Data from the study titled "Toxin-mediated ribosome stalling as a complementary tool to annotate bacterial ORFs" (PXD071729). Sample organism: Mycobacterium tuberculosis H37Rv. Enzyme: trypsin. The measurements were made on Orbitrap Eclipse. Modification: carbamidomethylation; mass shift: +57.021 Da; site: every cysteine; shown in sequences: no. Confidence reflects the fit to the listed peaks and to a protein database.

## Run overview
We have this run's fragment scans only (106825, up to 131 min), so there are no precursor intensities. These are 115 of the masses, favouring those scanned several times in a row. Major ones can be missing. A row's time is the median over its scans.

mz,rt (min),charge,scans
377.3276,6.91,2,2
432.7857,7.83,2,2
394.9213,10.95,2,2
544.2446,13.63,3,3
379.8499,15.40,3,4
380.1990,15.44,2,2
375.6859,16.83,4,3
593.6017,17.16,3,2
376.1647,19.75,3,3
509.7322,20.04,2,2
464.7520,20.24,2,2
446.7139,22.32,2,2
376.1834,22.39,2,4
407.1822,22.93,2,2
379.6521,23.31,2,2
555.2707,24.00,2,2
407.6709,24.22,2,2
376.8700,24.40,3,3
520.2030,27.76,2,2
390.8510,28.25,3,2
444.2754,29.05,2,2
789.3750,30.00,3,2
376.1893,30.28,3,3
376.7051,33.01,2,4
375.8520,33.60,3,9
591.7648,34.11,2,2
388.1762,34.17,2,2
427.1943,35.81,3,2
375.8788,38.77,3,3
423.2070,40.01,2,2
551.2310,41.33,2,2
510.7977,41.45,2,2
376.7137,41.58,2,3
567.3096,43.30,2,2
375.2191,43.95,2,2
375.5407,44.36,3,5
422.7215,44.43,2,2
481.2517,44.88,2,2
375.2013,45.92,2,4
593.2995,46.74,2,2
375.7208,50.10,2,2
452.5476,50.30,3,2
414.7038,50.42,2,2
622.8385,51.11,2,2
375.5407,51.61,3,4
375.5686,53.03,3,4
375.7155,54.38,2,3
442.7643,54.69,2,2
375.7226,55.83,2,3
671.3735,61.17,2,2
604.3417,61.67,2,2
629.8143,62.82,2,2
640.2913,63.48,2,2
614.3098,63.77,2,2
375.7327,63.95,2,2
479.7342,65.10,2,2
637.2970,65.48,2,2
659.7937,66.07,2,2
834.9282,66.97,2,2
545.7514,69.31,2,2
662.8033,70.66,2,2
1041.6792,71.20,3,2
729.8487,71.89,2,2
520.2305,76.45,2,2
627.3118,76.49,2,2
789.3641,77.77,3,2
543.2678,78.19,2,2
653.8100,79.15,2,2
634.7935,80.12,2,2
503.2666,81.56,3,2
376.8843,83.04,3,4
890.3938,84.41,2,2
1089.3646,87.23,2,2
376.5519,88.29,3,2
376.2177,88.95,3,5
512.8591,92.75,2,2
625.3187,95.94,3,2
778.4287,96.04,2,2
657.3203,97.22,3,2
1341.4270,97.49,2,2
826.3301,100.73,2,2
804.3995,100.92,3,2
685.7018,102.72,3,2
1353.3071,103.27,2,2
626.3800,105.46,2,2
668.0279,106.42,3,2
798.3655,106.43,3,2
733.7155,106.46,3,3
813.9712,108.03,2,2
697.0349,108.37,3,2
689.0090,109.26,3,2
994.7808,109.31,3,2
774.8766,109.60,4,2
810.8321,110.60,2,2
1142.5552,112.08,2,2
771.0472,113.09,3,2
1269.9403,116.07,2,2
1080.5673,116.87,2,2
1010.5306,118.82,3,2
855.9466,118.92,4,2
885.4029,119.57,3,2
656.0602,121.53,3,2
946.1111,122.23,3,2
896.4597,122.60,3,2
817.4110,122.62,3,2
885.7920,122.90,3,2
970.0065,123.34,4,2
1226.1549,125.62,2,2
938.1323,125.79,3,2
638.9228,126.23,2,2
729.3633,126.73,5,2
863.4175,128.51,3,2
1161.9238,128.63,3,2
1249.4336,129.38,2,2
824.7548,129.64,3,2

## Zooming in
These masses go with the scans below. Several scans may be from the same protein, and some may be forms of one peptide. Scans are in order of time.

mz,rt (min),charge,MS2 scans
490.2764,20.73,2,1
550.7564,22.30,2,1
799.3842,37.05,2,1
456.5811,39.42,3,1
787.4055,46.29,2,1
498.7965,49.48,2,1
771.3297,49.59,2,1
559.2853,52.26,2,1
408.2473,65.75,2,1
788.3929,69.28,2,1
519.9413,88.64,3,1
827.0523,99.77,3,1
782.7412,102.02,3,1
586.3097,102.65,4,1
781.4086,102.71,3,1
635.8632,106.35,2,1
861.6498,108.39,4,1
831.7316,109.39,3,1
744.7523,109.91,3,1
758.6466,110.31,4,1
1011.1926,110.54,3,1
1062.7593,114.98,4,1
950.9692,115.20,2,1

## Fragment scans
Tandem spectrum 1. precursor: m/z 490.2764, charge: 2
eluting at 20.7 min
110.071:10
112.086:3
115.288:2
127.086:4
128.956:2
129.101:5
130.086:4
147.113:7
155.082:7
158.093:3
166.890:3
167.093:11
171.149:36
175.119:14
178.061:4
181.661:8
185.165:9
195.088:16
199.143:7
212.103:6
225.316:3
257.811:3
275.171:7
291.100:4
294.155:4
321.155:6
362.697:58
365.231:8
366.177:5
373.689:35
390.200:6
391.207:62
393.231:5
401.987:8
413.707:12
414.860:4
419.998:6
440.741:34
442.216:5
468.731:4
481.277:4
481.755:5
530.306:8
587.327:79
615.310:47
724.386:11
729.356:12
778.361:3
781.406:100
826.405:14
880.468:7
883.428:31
Peak assignments: y1+ at 175.119 | y4+ at 530.306 | y5+ at 587.327 | y6+ at 724.386 | y6++ at 362.697 | y7+ at 781.406 | y7++ at 391.207 | y8+ at 880.468 | y8++ at 440.741 | b2+ at 199.143 | y1-NH3+ at 158.093 | a2+ at 171.149 | int. GH-CO at 167.093 | int. GH at 195.088 | int. VGH at 294.155 | H immonium at 110.071 | R-NH3 immonium at 112.086
Peptide matches:
1) VVGHGQNIR: 99%
Source protein: Probable glutamine synthetase GlnA4 (Glutamine synthase) (GS-II) (glnA4, I6X5K1)

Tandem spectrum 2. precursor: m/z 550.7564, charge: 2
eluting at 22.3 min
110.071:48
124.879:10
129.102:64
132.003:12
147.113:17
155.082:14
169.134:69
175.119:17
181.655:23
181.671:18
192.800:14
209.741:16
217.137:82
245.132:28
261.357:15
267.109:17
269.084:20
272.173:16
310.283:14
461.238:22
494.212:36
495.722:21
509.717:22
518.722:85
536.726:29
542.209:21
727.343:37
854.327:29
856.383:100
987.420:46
Peak assignments: y1+ at 147.113 | y5+ at 461.238 | y7+ at 727.343 | y8+ at 856.383 | y9+ at 987.420 | y9++ at 494.212 | b2+ at 245.132 | y1-H2O+ at 129.102 | a2+ at 217.137 | int. EH at 267.109 | H immonium at 110.071
Peptide matches:
1) LMEEHAGGEK: 99%
Source protein: UPF0039 protein Rv2851c (Rv2851c, P9WFQ5)

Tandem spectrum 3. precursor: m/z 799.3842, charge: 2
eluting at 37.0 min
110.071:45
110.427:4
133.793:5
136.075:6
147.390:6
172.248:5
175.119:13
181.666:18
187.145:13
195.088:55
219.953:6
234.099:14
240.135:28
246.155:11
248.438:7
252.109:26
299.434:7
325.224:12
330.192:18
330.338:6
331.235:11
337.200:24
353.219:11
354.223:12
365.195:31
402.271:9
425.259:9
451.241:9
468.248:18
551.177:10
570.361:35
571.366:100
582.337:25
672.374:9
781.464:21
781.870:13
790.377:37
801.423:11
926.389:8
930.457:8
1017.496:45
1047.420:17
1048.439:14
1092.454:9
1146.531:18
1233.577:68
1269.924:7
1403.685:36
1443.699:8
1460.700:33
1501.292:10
Peak assignments: y1+ at 175.119 | y5+ at 672.374 | y6+ at 801.423 | y7+ at 930.457 | y8+ at 1017.496 | y9+ at 1146.531 | y10+ at 1233.577 | y12+ at 1403.685 | y13+ at 1460.700 | b2+ at 195.088 | b3+ at 252.109 | b4+ at 365.195 | b9+ at 926.389 | y13-NH3+ at 1443.699 | b3-H2O+ at 234.099 | a4+ at 337.200 | p-H2O++ at 790.377 | H immonium at 110.071
Peptide matches:
1) HGGISESEEQQQLR: 99%
Source protein: Uncharacterized protein Rv0898c (Rv0898c, P9WKP5)

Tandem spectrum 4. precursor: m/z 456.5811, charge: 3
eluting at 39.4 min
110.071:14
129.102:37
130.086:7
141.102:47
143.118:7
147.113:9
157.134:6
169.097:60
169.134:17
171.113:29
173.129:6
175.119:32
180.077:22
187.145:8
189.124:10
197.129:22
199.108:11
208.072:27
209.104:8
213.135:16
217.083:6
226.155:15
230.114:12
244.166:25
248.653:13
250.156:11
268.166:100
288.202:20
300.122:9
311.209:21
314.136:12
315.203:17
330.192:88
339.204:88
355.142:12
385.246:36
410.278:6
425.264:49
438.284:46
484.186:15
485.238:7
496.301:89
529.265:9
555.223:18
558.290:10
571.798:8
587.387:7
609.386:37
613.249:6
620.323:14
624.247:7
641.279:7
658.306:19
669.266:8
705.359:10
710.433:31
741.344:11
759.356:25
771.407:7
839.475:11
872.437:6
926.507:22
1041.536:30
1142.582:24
Peak assignments: y1+ at 175.119 | y2+ at 288.202 | y3+ at 425.264 | y3++ at 213.135 | y4+ at 496.301 | y4++ at 248.653 | y5+ at 609.386 | y6+ at 710.433 | y7+ at 839.475 | y8+ at 926.507 | y9+ at 1041.536 | y10+ at 1142.582 | y10++ at 571.798 | y11++ at 620.323 | b2+ at 226.155 | b5+ at 529.265 | b6+ at 658.306 | b7+ at 759.356 | b8+ at 872.437 | b6-NH3+ at 641.279 | b7-H2O+ at 741.344 | int. PTD at 314.136 | H immonium at 110.071
Peptide matches:
1) KPTDSETLAHIR: 99%
Source protein: Uncharacterized protein Rv0898c (Rv0898c, P9WKP5)

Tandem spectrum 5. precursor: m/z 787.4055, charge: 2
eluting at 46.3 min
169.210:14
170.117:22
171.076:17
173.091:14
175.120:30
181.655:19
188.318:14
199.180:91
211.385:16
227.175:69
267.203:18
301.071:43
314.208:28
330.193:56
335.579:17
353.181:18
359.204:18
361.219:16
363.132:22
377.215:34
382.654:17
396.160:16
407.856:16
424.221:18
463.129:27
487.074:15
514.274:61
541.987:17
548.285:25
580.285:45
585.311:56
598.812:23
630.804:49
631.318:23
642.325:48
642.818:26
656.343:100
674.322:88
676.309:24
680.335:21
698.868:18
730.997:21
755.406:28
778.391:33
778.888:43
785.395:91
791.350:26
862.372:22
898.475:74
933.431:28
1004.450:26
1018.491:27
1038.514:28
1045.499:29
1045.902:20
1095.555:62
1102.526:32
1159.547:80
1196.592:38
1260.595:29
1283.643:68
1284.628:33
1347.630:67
Peak assignments: y1+ at 175.120 | y3+ at 377.215 | y4+ at 514.274 | y5+ at 585.311 | y6+ at 656.343 | y7+ at 785.395 | y8+ at 898.475 | y9+ at 1045.499 | y10+ at 1102.526 | y11+ at 1159.547 | y11++ at 580.285 | y12+ at 1260.595 | y12++ at 630.804 | y13+ at 1347.630 | y13++ at 674.322 | b2+ at 227.175 | b3+ at 314.208 | y3-H2O+ at 359.204 | y11-CH4SO+ at 1095.555 | y11-CH4SO++ at 548.285 | y13-CH4SO+ at 1283.643 | y13-CH4SO++ at 642.325 | a2+ at 199.180 | p-CH4SO++ at 755.406 | p-H2O++ at 778.391 | p-NH3++ at 778.888 | int. TGGM(+15.99) at 363.132
Peptide matches:
1) ILSTGGM(+15.99)LEAAHTTR: 99%
Source protein: Quinolinate synthase (nadA, P9WJK1)

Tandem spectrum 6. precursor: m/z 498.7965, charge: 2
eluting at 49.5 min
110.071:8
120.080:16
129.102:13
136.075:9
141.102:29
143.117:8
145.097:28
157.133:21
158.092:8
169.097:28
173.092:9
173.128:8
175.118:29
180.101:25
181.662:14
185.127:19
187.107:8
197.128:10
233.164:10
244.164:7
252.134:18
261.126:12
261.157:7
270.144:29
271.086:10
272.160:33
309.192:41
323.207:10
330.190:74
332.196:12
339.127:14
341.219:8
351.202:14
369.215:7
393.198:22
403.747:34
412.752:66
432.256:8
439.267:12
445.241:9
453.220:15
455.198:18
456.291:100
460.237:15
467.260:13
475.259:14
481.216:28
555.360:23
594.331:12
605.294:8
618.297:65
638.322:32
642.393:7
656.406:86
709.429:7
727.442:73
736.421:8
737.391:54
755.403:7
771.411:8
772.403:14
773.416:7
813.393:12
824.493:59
Peak assignments: y1+ at 175.118 | y4+ at 456.291 | y5+ at 555.360 | y6+ at 656.406 | y7+ at 727.442 | y8+ at 824.493 | y8++ at 412.752 | b2+ at 173.092 | b3+ at 270.144 | y1-NH3+ at 158.092 | y4-NH3+ at 439.267 | y7-H2O+ at 709.429 | y8-H2O++ at 403.747 | b3-H2O+ at 252.134 | a2+ at 145.097 | int. AP-CO at 141.102 | int. LA-CO at 157.133 | int. AP at 169.097 | int. LA at 185.127 | int. VP at 197.128 | int. ATV at 272.160 | int. PATV at 369.215
Peptide matches:
1) TAPATVPLAR: 99%
Source protein: Putative 8-oxo-dGTP diphosphatase 3 (mutT3, P9WIX9)

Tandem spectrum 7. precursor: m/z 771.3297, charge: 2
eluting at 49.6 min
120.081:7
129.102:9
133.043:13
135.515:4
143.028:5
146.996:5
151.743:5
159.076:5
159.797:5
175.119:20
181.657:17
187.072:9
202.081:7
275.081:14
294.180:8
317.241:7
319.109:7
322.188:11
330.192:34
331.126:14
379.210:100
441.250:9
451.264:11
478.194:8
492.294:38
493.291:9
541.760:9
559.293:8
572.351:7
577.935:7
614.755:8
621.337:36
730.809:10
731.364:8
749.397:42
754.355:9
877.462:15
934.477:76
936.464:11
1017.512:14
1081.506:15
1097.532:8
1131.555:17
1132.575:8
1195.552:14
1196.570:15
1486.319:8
Peak assignments: y1+ at 175.119 | y2+ at 322.188 | y3+ at 379.210 | y4+ at 492.294 | y5+ at 621.337 | y6+ at 749.397 | y7+ at 877.462 | y8+ at 934.477 | y9+ at 1081.506 | y10+ at 1195.552 | b2+ at 187.072 | y9-CH4SO+ at 1017.512 | y10-CH4SO+ at 1131.555 | a2+ at 159.076 | a3+ at 319.109 | int. CN at 275.081 | F immonium at 120.081 | C(cam) immonium at 133.043
Peptide matches:
1) GECNM(+15.99)GQQEIGFR: 99%
Source protein: Probable glutamine synthetase GlnA4 (Glutamine synthase) (GS-II) (glnA4, I6X5K1)

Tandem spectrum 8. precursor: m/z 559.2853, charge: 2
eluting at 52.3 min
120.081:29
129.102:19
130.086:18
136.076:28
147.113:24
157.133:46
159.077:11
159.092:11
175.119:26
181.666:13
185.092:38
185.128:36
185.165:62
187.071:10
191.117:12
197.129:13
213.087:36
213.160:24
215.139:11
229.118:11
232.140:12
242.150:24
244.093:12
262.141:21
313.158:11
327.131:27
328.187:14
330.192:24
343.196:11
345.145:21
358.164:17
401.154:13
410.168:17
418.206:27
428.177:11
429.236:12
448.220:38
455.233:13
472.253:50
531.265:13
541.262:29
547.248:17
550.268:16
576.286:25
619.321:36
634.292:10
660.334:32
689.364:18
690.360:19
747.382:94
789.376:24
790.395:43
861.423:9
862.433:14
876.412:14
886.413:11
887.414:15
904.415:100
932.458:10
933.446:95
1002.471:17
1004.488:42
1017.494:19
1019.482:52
Peak assignments: y1+ at 175.119 | y4+ at 472.253 | y5+ at 619.321 | y6+ at 690.360 | y7+ at 747.382 | y8+ at 876.412 | y9+ at 933.446 | y10+ at 1004.488 | b2+ at 185.128 | b3+ at 242.150 | y4-NH3+ at 455.233 | a2+ at 157.133 | int. GEG at 244.093 | F immonium at 120.081
Peptide matches:
1) LAGEGAFPAER: 99%
Source protein: Quinolinate synthase (nadA, P9WJK1)

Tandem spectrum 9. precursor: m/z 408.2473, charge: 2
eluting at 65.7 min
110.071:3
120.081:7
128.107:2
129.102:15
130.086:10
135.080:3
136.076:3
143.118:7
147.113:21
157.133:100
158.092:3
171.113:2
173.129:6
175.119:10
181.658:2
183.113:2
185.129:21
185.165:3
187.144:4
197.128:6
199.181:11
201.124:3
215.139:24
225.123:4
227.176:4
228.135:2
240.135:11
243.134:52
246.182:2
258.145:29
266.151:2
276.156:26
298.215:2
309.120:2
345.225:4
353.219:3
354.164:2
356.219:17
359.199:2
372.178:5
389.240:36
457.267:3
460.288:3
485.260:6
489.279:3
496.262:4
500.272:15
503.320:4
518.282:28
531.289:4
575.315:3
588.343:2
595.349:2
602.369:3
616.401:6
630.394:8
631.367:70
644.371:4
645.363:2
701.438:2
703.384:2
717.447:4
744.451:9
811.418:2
Peak assignments: y1+ at 147.113 | y2+ at 276.156 | y3+ at 389.240 | y4+ at 518.282 | y5+ at 631.367 | y6+ at 744.451 | b2+ at 185.129 | b3+ at 298.215 | y1-H2O+ at 129.102 | y1-NH3+ at 130.086 | y2-H2O+ at 258.145 | y4-H2O+ at 500.272 | a2+ at 157.133 | int. LL-CO at 199.181 | int. LE-CO at 215.139 | int. LE-H2O at 225.123 | int. LL at 227.176 | int. LE at 243.134 | int. ELE-H2O at 354.164 | int. LLE at 356.219 | int. ELE at 372.178 | int. LELE at 485.260
Peptide matches:
1) ALLELEK: 99%
Source protein: Methylated-DNA--protein-cysteine methyltransferase (ogt, P9WJW5)

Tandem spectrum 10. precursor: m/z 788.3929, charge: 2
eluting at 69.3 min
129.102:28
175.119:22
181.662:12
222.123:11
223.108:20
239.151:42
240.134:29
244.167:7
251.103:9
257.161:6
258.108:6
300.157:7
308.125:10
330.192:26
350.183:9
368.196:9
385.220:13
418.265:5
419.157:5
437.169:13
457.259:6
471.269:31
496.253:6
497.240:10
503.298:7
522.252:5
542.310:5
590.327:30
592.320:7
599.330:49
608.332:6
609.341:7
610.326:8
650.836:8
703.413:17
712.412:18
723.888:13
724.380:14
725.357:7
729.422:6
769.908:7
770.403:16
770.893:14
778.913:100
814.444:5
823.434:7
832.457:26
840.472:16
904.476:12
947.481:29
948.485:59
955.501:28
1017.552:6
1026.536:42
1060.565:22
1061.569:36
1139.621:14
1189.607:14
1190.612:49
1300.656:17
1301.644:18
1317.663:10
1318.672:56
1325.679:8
Peak assignments: y1+ at 175.119 | y5+ at 471.269 | y6+ at 542.310 | y7+ at 599.330 | y8+ at 712.412 | y9+ at 840.472 | y10+ at 955.501 | y11+ at 1026.536 | y12+ at 1139.621 | y14+ at 1325.679 | b2+ at 251.103 | b3+ at 308.125 | b4+ at 437.169 | b4-H2O+ at 419.157 | a2+ at 223.108 | int. GEI at 300.157
Peptide matches:
1) SYGEIADQIGAPGAAR: 99%
Source protein: Methylated-DNA--protein-cysteine methyltransferase (ogt, P9WJW5)
Likely also present: QKQELDEISTNIR, 2+, precursor 787.41. Ions: b2+ at 257.161 | b3+ at 385.220 | y4+ at 503.298 | y5+ at 590.327 | y6+ at 703.413 | y7+ at 832.457 | y8+ at 947.481 | y9+ at 1060.565 | y10+ at 1189.607 | y11+ at 1317.663

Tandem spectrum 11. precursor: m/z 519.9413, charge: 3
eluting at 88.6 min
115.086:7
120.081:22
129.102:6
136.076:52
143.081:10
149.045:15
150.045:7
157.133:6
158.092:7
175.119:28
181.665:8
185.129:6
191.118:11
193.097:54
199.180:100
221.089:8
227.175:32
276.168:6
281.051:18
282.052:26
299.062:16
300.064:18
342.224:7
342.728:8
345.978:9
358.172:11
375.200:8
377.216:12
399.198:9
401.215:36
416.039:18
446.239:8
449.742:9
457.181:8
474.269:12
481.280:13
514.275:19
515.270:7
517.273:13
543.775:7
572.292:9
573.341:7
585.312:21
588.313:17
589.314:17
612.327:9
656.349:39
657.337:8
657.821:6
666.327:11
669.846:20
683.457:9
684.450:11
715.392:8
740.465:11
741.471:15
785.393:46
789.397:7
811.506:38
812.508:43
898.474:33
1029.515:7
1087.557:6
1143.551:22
Relative to scan 5, the neutral mass is about 15.99 Da lighter. Shared peaks include scan 5's b2+, y1+, y3+, y4+, y5+, y6+, y7+ and y8+. Moved by the same mass, divided by the ion's charge: that scan's y9+ to 1029.515, y11+ to 1143.551, y11++ to 572.292, y13++ to 666.327.
Peak assignments: y1+ at 175.119 | y2+ at 276.168 | y3+ at 377.216 | y4+ at 514.275 | y5+ at 585.312 | y6+ at 656.349 | y7+ at 785.393 | y8+ at 898.474 | y8++ at 449.742 | y9+ at 1029.515 | y9++ at 515.270 | y10++ at 543.775 | y11+ at 1143.551 | y11++ at 572.292 | y13++ at 666.327 | b2+ at 227.175 | y1-NH3+ at 158.092 | y13-NH3++ at 657.821 | a2+ at 199.180
Peptide matches:
1) ILSTGGMLEAAHTTR: 99%
Source protein: Quinolinate synthase (nadA, P9WJK1)
Likely also present: EYGFTAEAVAAAAER, 3+, precursor 519.25. Ions: y3+ at 375.200 | y4+ at 446.239 | y5+ at 517.273 | y6+ at 588.313

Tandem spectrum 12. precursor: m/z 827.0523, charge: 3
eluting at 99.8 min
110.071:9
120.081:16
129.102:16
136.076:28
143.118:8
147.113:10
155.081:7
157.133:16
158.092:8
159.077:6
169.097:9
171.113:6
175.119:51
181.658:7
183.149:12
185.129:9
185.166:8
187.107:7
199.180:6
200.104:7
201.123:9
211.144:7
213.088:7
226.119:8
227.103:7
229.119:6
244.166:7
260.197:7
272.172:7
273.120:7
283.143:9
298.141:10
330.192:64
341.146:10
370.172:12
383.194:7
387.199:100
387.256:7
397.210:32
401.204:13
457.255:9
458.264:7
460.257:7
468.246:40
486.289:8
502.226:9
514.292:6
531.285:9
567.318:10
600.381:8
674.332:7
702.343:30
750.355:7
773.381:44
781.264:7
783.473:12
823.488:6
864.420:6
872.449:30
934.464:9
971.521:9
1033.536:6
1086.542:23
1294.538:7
Peak assignments: y1+ at 175.119 | y3+ at 387.199 | y4+ at 502.226 | y6+ at 702.343 | y7+ at 773.381 | y8+ at 872.449 | y9+ at 971.521 | y10+ at 1086.542 | b2+ at 185.129 | b4+ at 401.204 | b5+ at 514.292 | b12+ at 1294.538 | y1-NH3+ at 158.092 | y2-NH3+ at 273.120 | y3-NH3+ at 370.172 | b4-H2O+ at 383.194 | a2+ at 157.133 | a5+ at 486.289 | int. AV-CO at 143.118 | int. AS at 159.077 | int. AV at 171.113 | int. SI at 201.123 | int. DP at 213.088 | int. DI at 229.119
Peptide matches:
1) ALTDICCTSSNAVDVVASIDPDR: 99%
Source protein: Quinolinate synthase (nadA, P9WJK1)

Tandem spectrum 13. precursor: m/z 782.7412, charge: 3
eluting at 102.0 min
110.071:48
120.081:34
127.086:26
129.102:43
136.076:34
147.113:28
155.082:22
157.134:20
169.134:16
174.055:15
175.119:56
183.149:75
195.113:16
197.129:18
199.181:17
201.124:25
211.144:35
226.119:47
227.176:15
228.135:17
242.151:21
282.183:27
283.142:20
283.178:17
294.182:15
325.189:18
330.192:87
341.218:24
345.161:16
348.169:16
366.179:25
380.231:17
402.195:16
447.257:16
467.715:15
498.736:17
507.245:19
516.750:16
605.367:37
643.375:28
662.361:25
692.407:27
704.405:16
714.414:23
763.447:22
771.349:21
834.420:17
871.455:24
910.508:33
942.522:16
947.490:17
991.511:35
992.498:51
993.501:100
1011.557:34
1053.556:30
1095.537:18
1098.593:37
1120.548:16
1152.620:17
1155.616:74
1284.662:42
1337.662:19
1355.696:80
Peak assignments: y1+ at 147.113 | y7+ at 704.405 | y10+ at 1053.556 | y11+ at 1152.620 | b6+ at 771.349 | b9++ at 498.736 | b10+ at 1095.537 | y1-H2O+ at 129.102 | H immonium at 110.071 | Y immonium at 136.076
Peptide matches:
1) AW(+3.99)KDEHPGAVVVSYVNTTAAVK: 35%
Source protein: Quinolinate synthase (nadA, P9WJK1), if the peptide is right

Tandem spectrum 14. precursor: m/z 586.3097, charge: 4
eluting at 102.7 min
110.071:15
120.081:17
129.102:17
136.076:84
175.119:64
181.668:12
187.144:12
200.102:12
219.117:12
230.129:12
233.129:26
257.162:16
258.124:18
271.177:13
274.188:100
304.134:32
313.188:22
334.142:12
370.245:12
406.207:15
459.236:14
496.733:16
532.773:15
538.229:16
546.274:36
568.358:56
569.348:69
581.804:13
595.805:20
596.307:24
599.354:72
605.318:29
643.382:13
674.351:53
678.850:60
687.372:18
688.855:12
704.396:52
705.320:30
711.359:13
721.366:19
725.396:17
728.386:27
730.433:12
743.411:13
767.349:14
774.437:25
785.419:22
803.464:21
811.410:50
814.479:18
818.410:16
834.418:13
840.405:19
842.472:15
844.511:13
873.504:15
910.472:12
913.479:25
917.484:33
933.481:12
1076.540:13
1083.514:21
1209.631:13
Peak assignments: y7+ at 704.396 | y8+ at 803.464 | b2+ at 258.124 | b6+ at 767.349 | b9++ at 496.733 | b10++ at 546.274 | b11++ at 595.805 | b13++ at 688.855 | y1-H2O+ at 129.102 | y4-H2O+ at 370.245 | y7-NH3+ at 687.372 | b15-NH3++ at 811.410 | a2+ at 230.129 | p-H2O++++ at 581.804 | H immonium at 110.071 | Y immonium at 136.076 | b11++ M+1 at 596.307
Peptide matches:
1) AWKDEHPGAVVVSYVNTTAAVK: 90%
Source protein: Quinolinate synthase (nadA, P9WJK1)
Likely also present: VGM(+15.99)VFGELVHGEVDVR, 3+, precursor 586.97. Ions: y1+ at 175.119 | y2+ at 274.188 | b3+ at 304.134 | y6+ at 674.351 | y8+ at 910.472 | y11+ at 1209.631

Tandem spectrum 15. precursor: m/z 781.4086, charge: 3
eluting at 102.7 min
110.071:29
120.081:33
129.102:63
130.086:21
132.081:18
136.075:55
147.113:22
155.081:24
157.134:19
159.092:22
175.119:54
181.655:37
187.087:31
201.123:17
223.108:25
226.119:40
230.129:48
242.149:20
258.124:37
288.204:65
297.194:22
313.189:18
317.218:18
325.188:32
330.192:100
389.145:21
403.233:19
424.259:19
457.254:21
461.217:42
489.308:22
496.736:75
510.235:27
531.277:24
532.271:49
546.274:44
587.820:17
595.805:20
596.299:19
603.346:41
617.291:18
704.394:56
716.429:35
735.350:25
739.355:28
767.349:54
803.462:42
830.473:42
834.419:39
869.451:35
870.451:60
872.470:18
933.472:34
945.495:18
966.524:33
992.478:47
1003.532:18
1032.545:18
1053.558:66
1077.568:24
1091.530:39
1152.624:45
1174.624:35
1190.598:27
Same neutral mass as scan 14, at another charge and at about the same time. Shared peaks include that scan's b2+, b6+, b9++, b10++, b11++, y7+ and y8+.
Peak assignments: y1+ at 147.113 | y3+ at 317.218 | y5+ at 489.308 | y7+ at 704.394 | y8+ at 803.462 | y9+ at 966.524 | y10+ at 1053.558 | y11+ at 1152.624 | b2+ at 258.124 | b6+ at 767.349 | b8++ at 461.217 | b9+ at 992.478 | b9++ at 496.736 | b10+ at 1091.530 | b10++ at 546.274 | b11+ at 1190.598 | b11++ at 595.805 | y1-H2O+ at 129.102 | y1-NH3+ at 130.086 | a2+ at 230.129 | a6+ at 739.355 | int. PGA at 226.119 | int. AAV at 242.149 | int. PGAV at 325.188 | int. PGAVV at 424.259 | int. KDEH at 510.235 | H immonium at 110.071 | Y immonium at 136.075 | W immonium at 159.092
Peptide matches:
1) AWKDEHPGAVVVSYVNTTAAVK: 98%
Source protein: Quinolinate synthase (nadA, P9WJK1)

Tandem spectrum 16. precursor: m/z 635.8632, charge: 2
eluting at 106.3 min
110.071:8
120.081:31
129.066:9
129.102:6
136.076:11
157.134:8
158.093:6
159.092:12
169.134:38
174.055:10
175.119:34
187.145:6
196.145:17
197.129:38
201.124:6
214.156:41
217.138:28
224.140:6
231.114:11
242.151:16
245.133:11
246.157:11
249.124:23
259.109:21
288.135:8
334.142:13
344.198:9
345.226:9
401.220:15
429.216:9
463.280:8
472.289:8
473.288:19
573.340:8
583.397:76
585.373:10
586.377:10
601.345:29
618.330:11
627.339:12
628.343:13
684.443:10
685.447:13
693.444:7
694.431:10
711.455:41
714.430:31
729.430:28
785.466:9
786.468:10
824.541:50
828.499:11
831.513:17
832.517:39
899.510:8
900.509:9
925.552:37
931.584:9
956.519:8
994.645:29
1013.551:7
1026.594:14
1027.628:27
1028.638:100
Peak assignments: y1+ at 175.119 | y3+ at 345.226 | y5+ at 573.340 | y7+ at 729.430 | y8+ at 828.499 | y9+ at 925.552 | y9++ at 463.280 | y10+ at 1026.594 | b2+ at 245.133 | y1-NH3+ at 158.093 | a2+ at 217.138
Peptide matches:
1) MITPVGVLDLGR: 99%
Source protein: PUTATIVE FLAVOPROTEIN (ERS007679_00937, A0A655HV25)
Likely also present: WDATATELNNALQNLAR, 3+, precursor 634.32. Ions: y2+ at 246.157 | y4+ at 473.288 | y5+ at 601.345 | y6+ at 714.430 | y7+ at 785.466 | y8+ at 899.510 | y9+ at 1013.551

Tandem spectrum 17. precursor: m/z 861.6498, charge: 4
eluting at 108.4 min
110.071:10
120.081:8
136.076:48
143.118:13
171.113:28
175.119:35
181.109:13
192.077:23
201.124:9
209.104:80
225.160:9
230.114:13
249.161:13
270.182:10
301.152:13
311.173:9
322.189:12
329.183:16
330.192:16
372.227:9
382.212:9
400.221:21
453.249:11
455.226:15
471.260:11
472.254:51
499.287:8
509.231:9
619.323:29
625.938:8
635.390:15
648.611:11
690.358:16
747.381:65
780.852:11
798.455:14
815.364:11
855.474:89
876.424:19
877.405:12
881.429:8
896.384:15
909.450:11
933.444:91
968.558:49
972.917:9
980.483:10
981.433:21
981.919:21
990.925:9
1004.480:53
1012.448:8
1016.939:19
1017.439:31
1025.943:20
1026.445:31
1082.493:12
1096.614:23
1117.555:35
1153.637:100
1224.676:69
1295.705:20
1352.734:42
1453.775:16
Relative to scan 8, this peptide measures about 2326.01 Da heavier. Shared peaks include that scan's y1+, y4+, y5+, y6+, y7+, y8+, y9+ and y10+.
Peak assignments: y1+ at 175.119 | y4+ at 472.254 | y5+ at 619.323 | y6+ at 690.358 | y7+ at 747.381 | y8+ at 876.424 | y9+ at 933.444 | y10+ at 1004.480 | b2+ at 209.104 | b9+ at 980.483 | b10+ at 1117.555 | b14++ at 780.852 | b16++ at 896.384 | b19++ at 1025.943 | b20++ at 1082.493 | y4-NH3+ at 455.226 | b19-H2O++ at 1016.939 | a2+ at 181.109 | H immonium at 110.071 | F immonium at 120.081 | Y immonium at 136.076 | b19-H2O++ M+1 at 1017.439 | b19++ M+1 at 1026.445
Peptide matches:
1) AHPDAELFVHPECGCATSALYLAGEGAFPAER: 99%
Source protein: Quinolinate synthase (nadA, P9WJK1)
Likely also present: VAVTGAAGQIGYSLLFR, 2+, precursor 861.98. Ions: b2+ at 171.113 | b3+ at 270.182 | y2+ at 322.189 | b6+ at 499.287 | y5+ at 635.390 | y6+ at 798.455 | y7+ at 855.474 | y8+ at 968.558 | y9+ at 1096.614 | y10+ at 1153.637 | y11+ at 1224.676 | y13+ at 1352.734 | y14+ at 1453.775

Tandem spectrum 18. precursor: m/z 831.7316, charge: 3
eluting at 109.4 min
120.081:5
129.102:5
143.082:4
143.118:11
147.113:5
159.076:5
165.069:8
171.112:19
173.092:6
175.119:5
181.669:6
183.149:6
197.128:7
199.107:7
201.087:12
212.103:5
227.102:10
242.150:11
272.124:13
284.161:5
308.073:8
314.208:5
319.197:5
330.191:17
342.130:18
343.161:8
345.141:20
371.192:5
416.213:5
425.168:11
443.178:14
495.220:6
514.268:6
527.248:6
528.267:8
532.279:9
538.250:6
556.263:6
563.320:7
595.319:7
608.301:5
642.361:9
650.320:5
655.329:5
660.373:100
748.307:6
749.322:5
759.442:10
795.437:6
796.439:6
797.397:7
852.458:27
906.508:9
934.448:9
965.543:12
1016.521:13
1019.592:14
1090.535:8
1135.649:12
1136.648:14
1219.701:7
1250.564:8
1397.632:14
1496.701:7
Peak assignments: y1+ at 147.113 | y3+ at 319.197 | y6+ at 650.320 | y8+ at 934.448 | y10+ at 1090.535 | y11+ at 1250.564 | y12+ at 1397.632 | y13+ at 1496.701 | b2+ at 171.112 | b3+ at 242.150 | b4+ at 371.192 | y1-H2O+ at 129.102 | a2+ at 143.118 | F immonium at 120.081
Peptide matches:
1) VAAEAPEDTIVFCGVHFMAETAK: 99%
Source protein: Quinolinate synthase (nadA, P9WJK1)
Likely also present: TGADVSIIFVPPTFAK, 2+, precursor 831.96. Ions: b2+ at 159.076 | b4+ at 345.141 | y5+ at 563.320 | y6+ at 660.373 | y7+ at 759.442 | y8+ at 906.508 | y9+ at 1019.592 | y11+ at 1219.701

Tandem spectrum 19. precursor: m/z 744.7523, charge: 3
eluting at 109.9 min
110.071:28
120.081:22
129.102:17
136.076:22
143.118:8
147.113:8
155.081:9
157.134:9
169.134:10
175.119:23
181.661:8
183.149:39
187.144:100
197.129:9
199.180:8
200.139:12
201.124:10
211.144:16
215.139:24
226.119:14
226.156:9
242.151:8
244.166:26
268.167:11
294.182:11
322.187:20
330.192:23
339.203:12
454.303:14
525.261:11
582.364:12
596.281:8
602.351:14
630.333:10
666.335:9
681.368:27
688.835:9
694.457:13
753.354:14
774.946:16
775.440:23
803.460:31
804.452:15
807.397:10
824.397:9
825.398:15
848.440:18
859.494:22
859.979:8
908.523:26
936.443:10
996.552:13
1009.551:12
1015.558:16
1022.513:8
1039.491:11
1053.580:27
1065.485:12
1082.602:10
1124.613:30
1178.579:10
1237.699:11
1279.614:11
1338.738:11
Peak assignments: y1+ at 175.119 | y8+ at 859.494 | y9+ at 996.552 | y10+ at 1053.580 | y11+ at 1124.613 | y12+ at 1237.699 | y13+ at 1338.738 | y15++ at 774.946 | y16++ at 803.460 | y18++ at 908.523 | y20++ at 1009.551 | b2+ at 215.139 | b2-H2O+ at 197.129 | b7-H2O+ at 666.335 | a2+ at 187.144 | int. LAG at 242.151 | int. PIG at 268.167 | H immonium at 110.071 | y15++ M+1 at 775.440
Peptide matches:
1) TIDSPIGPLTLAGHGSVLTNLR: 99%
Source protein: Methylated-DNA--protein-cysteine methyltransferase (ogt, P9WJW5)

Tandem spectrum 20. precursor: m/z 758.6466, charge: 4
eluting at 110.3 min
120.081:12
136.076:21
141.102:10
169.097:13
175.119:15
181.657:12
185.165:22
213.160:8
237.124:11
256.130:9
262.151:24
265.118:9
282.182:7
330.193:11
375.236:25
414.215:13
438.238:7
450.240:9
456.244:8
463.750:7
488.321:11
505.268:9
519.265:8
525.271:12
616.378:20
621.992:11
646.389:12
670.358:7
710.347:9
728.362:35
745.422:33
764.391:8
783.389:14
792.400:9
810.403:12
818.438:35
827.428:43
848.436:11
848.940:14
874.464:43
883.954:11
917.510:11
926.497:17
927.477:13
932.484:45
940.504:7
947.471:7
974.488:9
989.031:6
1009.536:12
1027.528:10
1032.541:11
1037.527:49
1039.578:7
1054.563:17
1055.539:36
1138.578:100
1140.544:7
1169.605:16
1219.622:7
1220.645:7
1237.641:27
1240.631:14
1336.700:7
Peak assignments: y1+ at 175.119 | y2+ at 262.151 | y3+ at 375.236 | y6+ at 646.389 | y8+ at 818.438 | y9+ at 917.510 | y10+ at 1054.563 | y11+ at 1169.605 | y12+ at 1240.631 | y12+++ at 414.215 | y13++ at 670.358 | y16++ at 848.436 | y17++ at 883.954 | y18++ at 932.484 | y18+++ at 621.992 | y19++ at 989.031 | b9+ at 927.477 | b10+ at 1055.539 | b13+ at 1336.700 | y15-NH3++ at 783.389 | b10-H2O+ at 1037.527 | b10-H2O++ at 519.265 | a10+ at 1027.528 | int. PA-CO at 141.102 | int. PA at 169.097 | int. LPA at 282.182 | int. IQDV at 456.244 | int. PAIQD at 525.271 | Y immonium at 136.076 | y16++ M+1 at 848.940
Peptide matches:
1) GATVLAHNYQLPAIQDVADHVGDSLALSR: 98%
Source protein: Quinolinate synthase (nadA, P9WJK1)
Likely also present: LVPGTSLSANVVTYEEQILSR, 3+, precursor 759.41. Ions: b2+ at 213.160 | y4+ at 488.321 | y5+ at 616.378 | y6+ at 745.422 | y7+ at 874.464 | b11+ at 1039.578 | y9+ at 1138.578 | y10+ at 1237.641

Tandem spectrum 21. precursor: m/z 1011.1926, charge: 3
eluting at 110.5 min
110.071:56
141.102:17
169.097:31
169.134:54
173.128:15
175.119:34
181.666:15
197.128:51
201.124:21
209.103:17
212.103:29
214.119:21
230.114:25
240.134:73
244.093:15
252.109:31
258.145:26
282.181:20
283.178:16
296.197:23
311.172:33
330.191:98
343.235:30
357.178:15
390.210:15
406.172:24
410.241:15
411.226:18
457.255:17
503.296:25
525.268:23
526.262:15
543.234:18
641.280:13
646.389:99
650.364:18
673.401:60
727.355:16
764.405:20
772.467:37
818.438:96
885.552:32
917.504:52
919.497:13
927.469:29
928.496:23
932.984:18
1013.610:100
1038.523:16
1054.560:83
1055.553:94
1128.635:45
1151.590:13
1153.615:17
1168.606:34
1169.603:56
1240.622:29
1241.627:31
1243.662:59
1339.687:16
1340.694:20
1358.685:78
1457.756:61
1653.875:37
Same neutral mass as scan 20, at another charge and at about the same time. The peaks in common include scan 20's b9+, y1+, y6+, y8+, y9+, y10+, y11+ and y12+.
Peak assignments: y1+ at 175.119 | y6+ at 646.389 | y8+ at 818.438 | y9+ at 917.504 | y10+ at 1054.560 | y11+ at 1169.603 | y12+ at 1240.622 | y13+ at 1339.687 | b3+ at 230.114 | b7+ at 650.364 | b8+ at 764.405 | b9+ at 927.469 | b11+ at 1168.606 | b3-H2O+ at 212.103 | b4-H2O+ at 311.172 | b11-NH3+ at 1151.590 | int. LPA at 282.181 | int. IQD at 357.178 | int. NYQ at 406.172 | int. QLPA at 410.241 | int. PAIQD at 525.268 | int. HNYQ at 543.234 | H immonium at 110.071 | y12+ M+1 at 1241.627 | y13+ M+1 at 1340.694
Peptide matches:
1) GATVLAHNYQLPAIQDVADHVGDSLALSR: 90%
Source protein: Quinolinate synthase (nadA, P9WJK1)

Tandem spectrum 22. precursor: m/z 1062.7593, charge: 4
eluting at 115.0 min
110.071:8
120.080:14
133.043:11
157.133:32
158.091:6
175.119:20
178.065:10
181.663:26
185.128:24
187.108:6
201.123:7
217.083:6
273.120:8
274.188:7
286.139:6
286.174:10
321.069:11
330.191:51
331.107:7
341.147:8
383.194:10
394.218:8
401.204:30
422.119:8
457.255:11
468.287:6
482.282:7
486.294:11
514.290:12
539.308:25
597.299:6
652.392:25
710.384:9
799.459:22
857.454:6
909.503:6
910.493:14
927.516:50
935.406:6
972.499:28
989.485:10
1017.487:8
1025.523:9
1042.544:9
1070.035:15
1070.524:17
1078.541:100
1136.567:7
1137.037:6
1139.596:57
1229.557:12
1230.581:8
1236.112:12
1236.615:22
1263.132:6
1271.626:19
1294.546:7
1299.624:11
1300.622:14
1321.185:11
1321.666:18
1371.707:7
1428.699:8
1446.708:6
Against scan 12, the neutral mass is about 1768.87 Da heavier. The peaks in common include scan 12's b2+, b4+, b5+, b12+ and y1+.
Peak assignments: y1+ at 175.119 | y2+ at 274.188 | y4+ at 482.282 | y5+ at 539.308 | y6+ at 652.392 | y7+ at 799.459 | y8+ at 927.516 | y9+ at 1042.544 | y10+ at 1139.596 | y11+ at 1299.624 | y12+ at 1446.708 | y16++ at 972.499 | y18++ at 1078.541 | y21++ at 1236.112 | y22++ at 1271.626 | y23++ at 1321.185 | b2+ at 185.128 | b3+ at 286.174 | b4+ at 401.204 | b5+ at 514.290 | b8+ at 935.406 | b12+ at 1294.546 | y1-NH3+ at 158.091 | y3-NH3+ at 394.218 | y8-NH3+ at 910.493 | y9-NH3+ at 1025.523 | y12-H2O+ at 1428.699 | y18-NH3++ at 1070.035 | y22-NH3++ at 1263.132 | b4-H2O+ at 383.194 | a2+ at 157.133 | a5+ at 486.294 | int. SI at 201.123 | int. TD at 217.083 | int. SNA at 273.120 | int. AVD at 286.139 | int. CC at 321.069 | int. PDQ at 341.147 | int. CCT at 422.119 | int. PDREV at 597.299 | int. PDREVL at 710.384 | H immonium at 110.071 | F immonium at 120.080 | C(cam) immonium at 133.043 | y21++ M+1 at 1236.615 | y11+ M+1 at 1300.622
Peptide matches:
1) ALTDICCTSSNAVDVVASIDPDREVLFCPDQFLGAHVR: 99%
Source protein: Quinolinate synthase (nadA, P9WJK1)

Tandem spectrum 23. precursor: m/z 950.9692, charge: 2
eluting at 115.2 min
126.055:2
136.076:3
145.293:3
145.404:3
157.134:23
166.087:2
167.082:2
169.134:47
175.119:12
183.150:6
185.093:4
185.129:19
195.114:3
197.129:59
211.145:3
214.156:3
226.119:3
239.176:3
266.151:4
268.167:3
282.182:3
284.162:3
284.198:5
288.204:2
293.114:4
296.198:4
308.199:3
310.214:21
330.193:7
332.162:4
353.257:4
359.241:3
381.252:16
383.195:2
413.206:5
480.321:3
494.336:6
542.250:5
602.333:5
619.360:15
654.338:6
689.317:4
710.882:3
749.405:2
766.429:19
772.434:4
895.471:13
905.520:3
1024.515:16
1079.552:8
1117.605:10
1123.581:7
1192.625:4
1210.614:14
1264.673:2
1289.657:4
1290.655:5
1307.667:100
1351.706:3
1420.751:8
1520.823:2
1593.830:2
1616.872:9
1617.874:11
Peak assignments: y1+ at 175.119 | y2+ at 288.204 | y3+ at 359.241 | y9+ at 905.520 | y11+ at 1117.605 | y12+ at 1264.673 | y13+ at 1351.706 | b2+ at 293.114 | Y immonium at 136.076
Peptide matches:
1) YEAWSFPDFATGVAALR: 90%
Source protein: PUTATIVE FLAVOPROTEIN (ERS007679_00937, A0A655HV25)
Likely also present: ALVPVLPSVEEFPYAIR, 2+, precursor 950.53. Ions: b2+ at 185.129 | b3+ at 284.198 | b4+ at 381.252 | b5+ at 480.321 | y5+ at 619.360 | y6+ at 766.429 | y7+ at 895.471 | y8+ at 1024.515 | y9+ at 1123.581 | y10+ at 1210.614 | y11+ at 1307.667 | y12+ at 1420.751 | y14+ at 1616.872

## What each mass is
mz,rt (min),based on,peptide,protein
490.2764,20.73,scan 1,VVGHGQNIR,glnA4
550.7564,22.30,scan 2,LMEEHAGGEK,Rv2851c
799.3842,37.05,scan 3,HGGISESEEQQQLR,Rv0898c
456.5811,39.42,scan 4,KPTDSETLAHIR,Rv0898c
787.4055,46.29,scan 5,ILSTGGM(+15.99)LEAAHTTR,nadA
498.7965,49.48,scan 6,TAPATVPLAR,mutT3
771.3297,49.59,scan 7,GECNM(+15.99)GQQEIGFR,glnA4
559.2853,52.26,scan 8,LAGEGAFPAER,nadA
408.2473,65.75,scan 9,ALLELEK,ogt
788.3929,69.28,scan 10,SYGEIADQIGAPGAAR,ogt
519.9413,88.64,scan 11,ILSTGGMLEAAHTTR,nadA
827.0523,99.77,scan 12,ALTDICCTSSNAVDVVASIDPDR,nadA
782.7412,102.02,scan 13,AW(+3.99)KDEHPGAVVVSYVNTTAAVK (only a guess),"nadA, if the peptide is right"
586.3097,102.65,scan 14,AWKDEHPGAVVVSYVNTTAAVK,nadA
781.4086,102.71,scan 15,AWKDEHPGAVVVSYVNTTAAVK,nadA
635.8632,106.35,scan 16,MITPVGVLDLGR,PUTATIVE FLAVOPROTEIN (A0A655HV25)
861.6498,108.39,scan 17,AHPDAELFVHPECGCATSALYLAGEGAFPAER,nadA
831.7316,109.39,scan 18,VAAEAPEDTIVFCGVHFMAETAK,nadA
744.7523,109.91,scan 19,TIDSPIGPLTLAGHGSVLTNLR,ogt
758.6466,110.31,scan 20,GATVLAHNYQLPAIQDVADHVGDSLALSR,nadA
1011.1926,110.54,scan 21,GATVLAHNYQLPAIQDVADHVGDSLALSR,nadA
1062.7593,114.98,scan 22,ALTDICCTSSNAVDVVASIDPDREVLFCPDQFLGAHVR,nadA
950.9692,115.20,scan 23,YEAWSFPDFATGVAALR,PUTATIVE FLAVOPROTEIN (A0A655HV25)

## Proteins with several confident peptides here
- Scans 1 and 7: 2 peptides of Probable glutamine synthetase GlnA4 (Glutamine synthase) (GS-II) (glnA4, I6X5K1). These scans cover residues 209-221 and 343-351 of its 457 residues.
- Scans 3 and 4: 2 peptides of Uncharacterized protein Rv0898c (Rv0898c, P9WKP5). These scans cover residues 6-17 and 32-45 of its 87 residues.
- Scans 5, 8, 11, 12, 14, 15, 17, 18, 20, 21 and 22: 8 peptides of Quinolinate synthase (nadA, P9WJK1). These scans cover residues 46-97, 127-186, 218-249 and 252-266 of its 349 residues. Scan 13 may belong here too.
- Scans 9, 10 and 19: 3 peptides of Methylated-DNA--protein-cysteine methyltransferase (ogt, P9WJW5). These scans cover residues 6-27, 94-109 and 148-154 of its 165 residues.
- Scans 16 and 23: 2 peptides of PUTATIVE FLAVOPROTEIN (ERS007679_00937, A0A655HV25). These scans cover residues 232-243 and 283-299 of its 529 residues.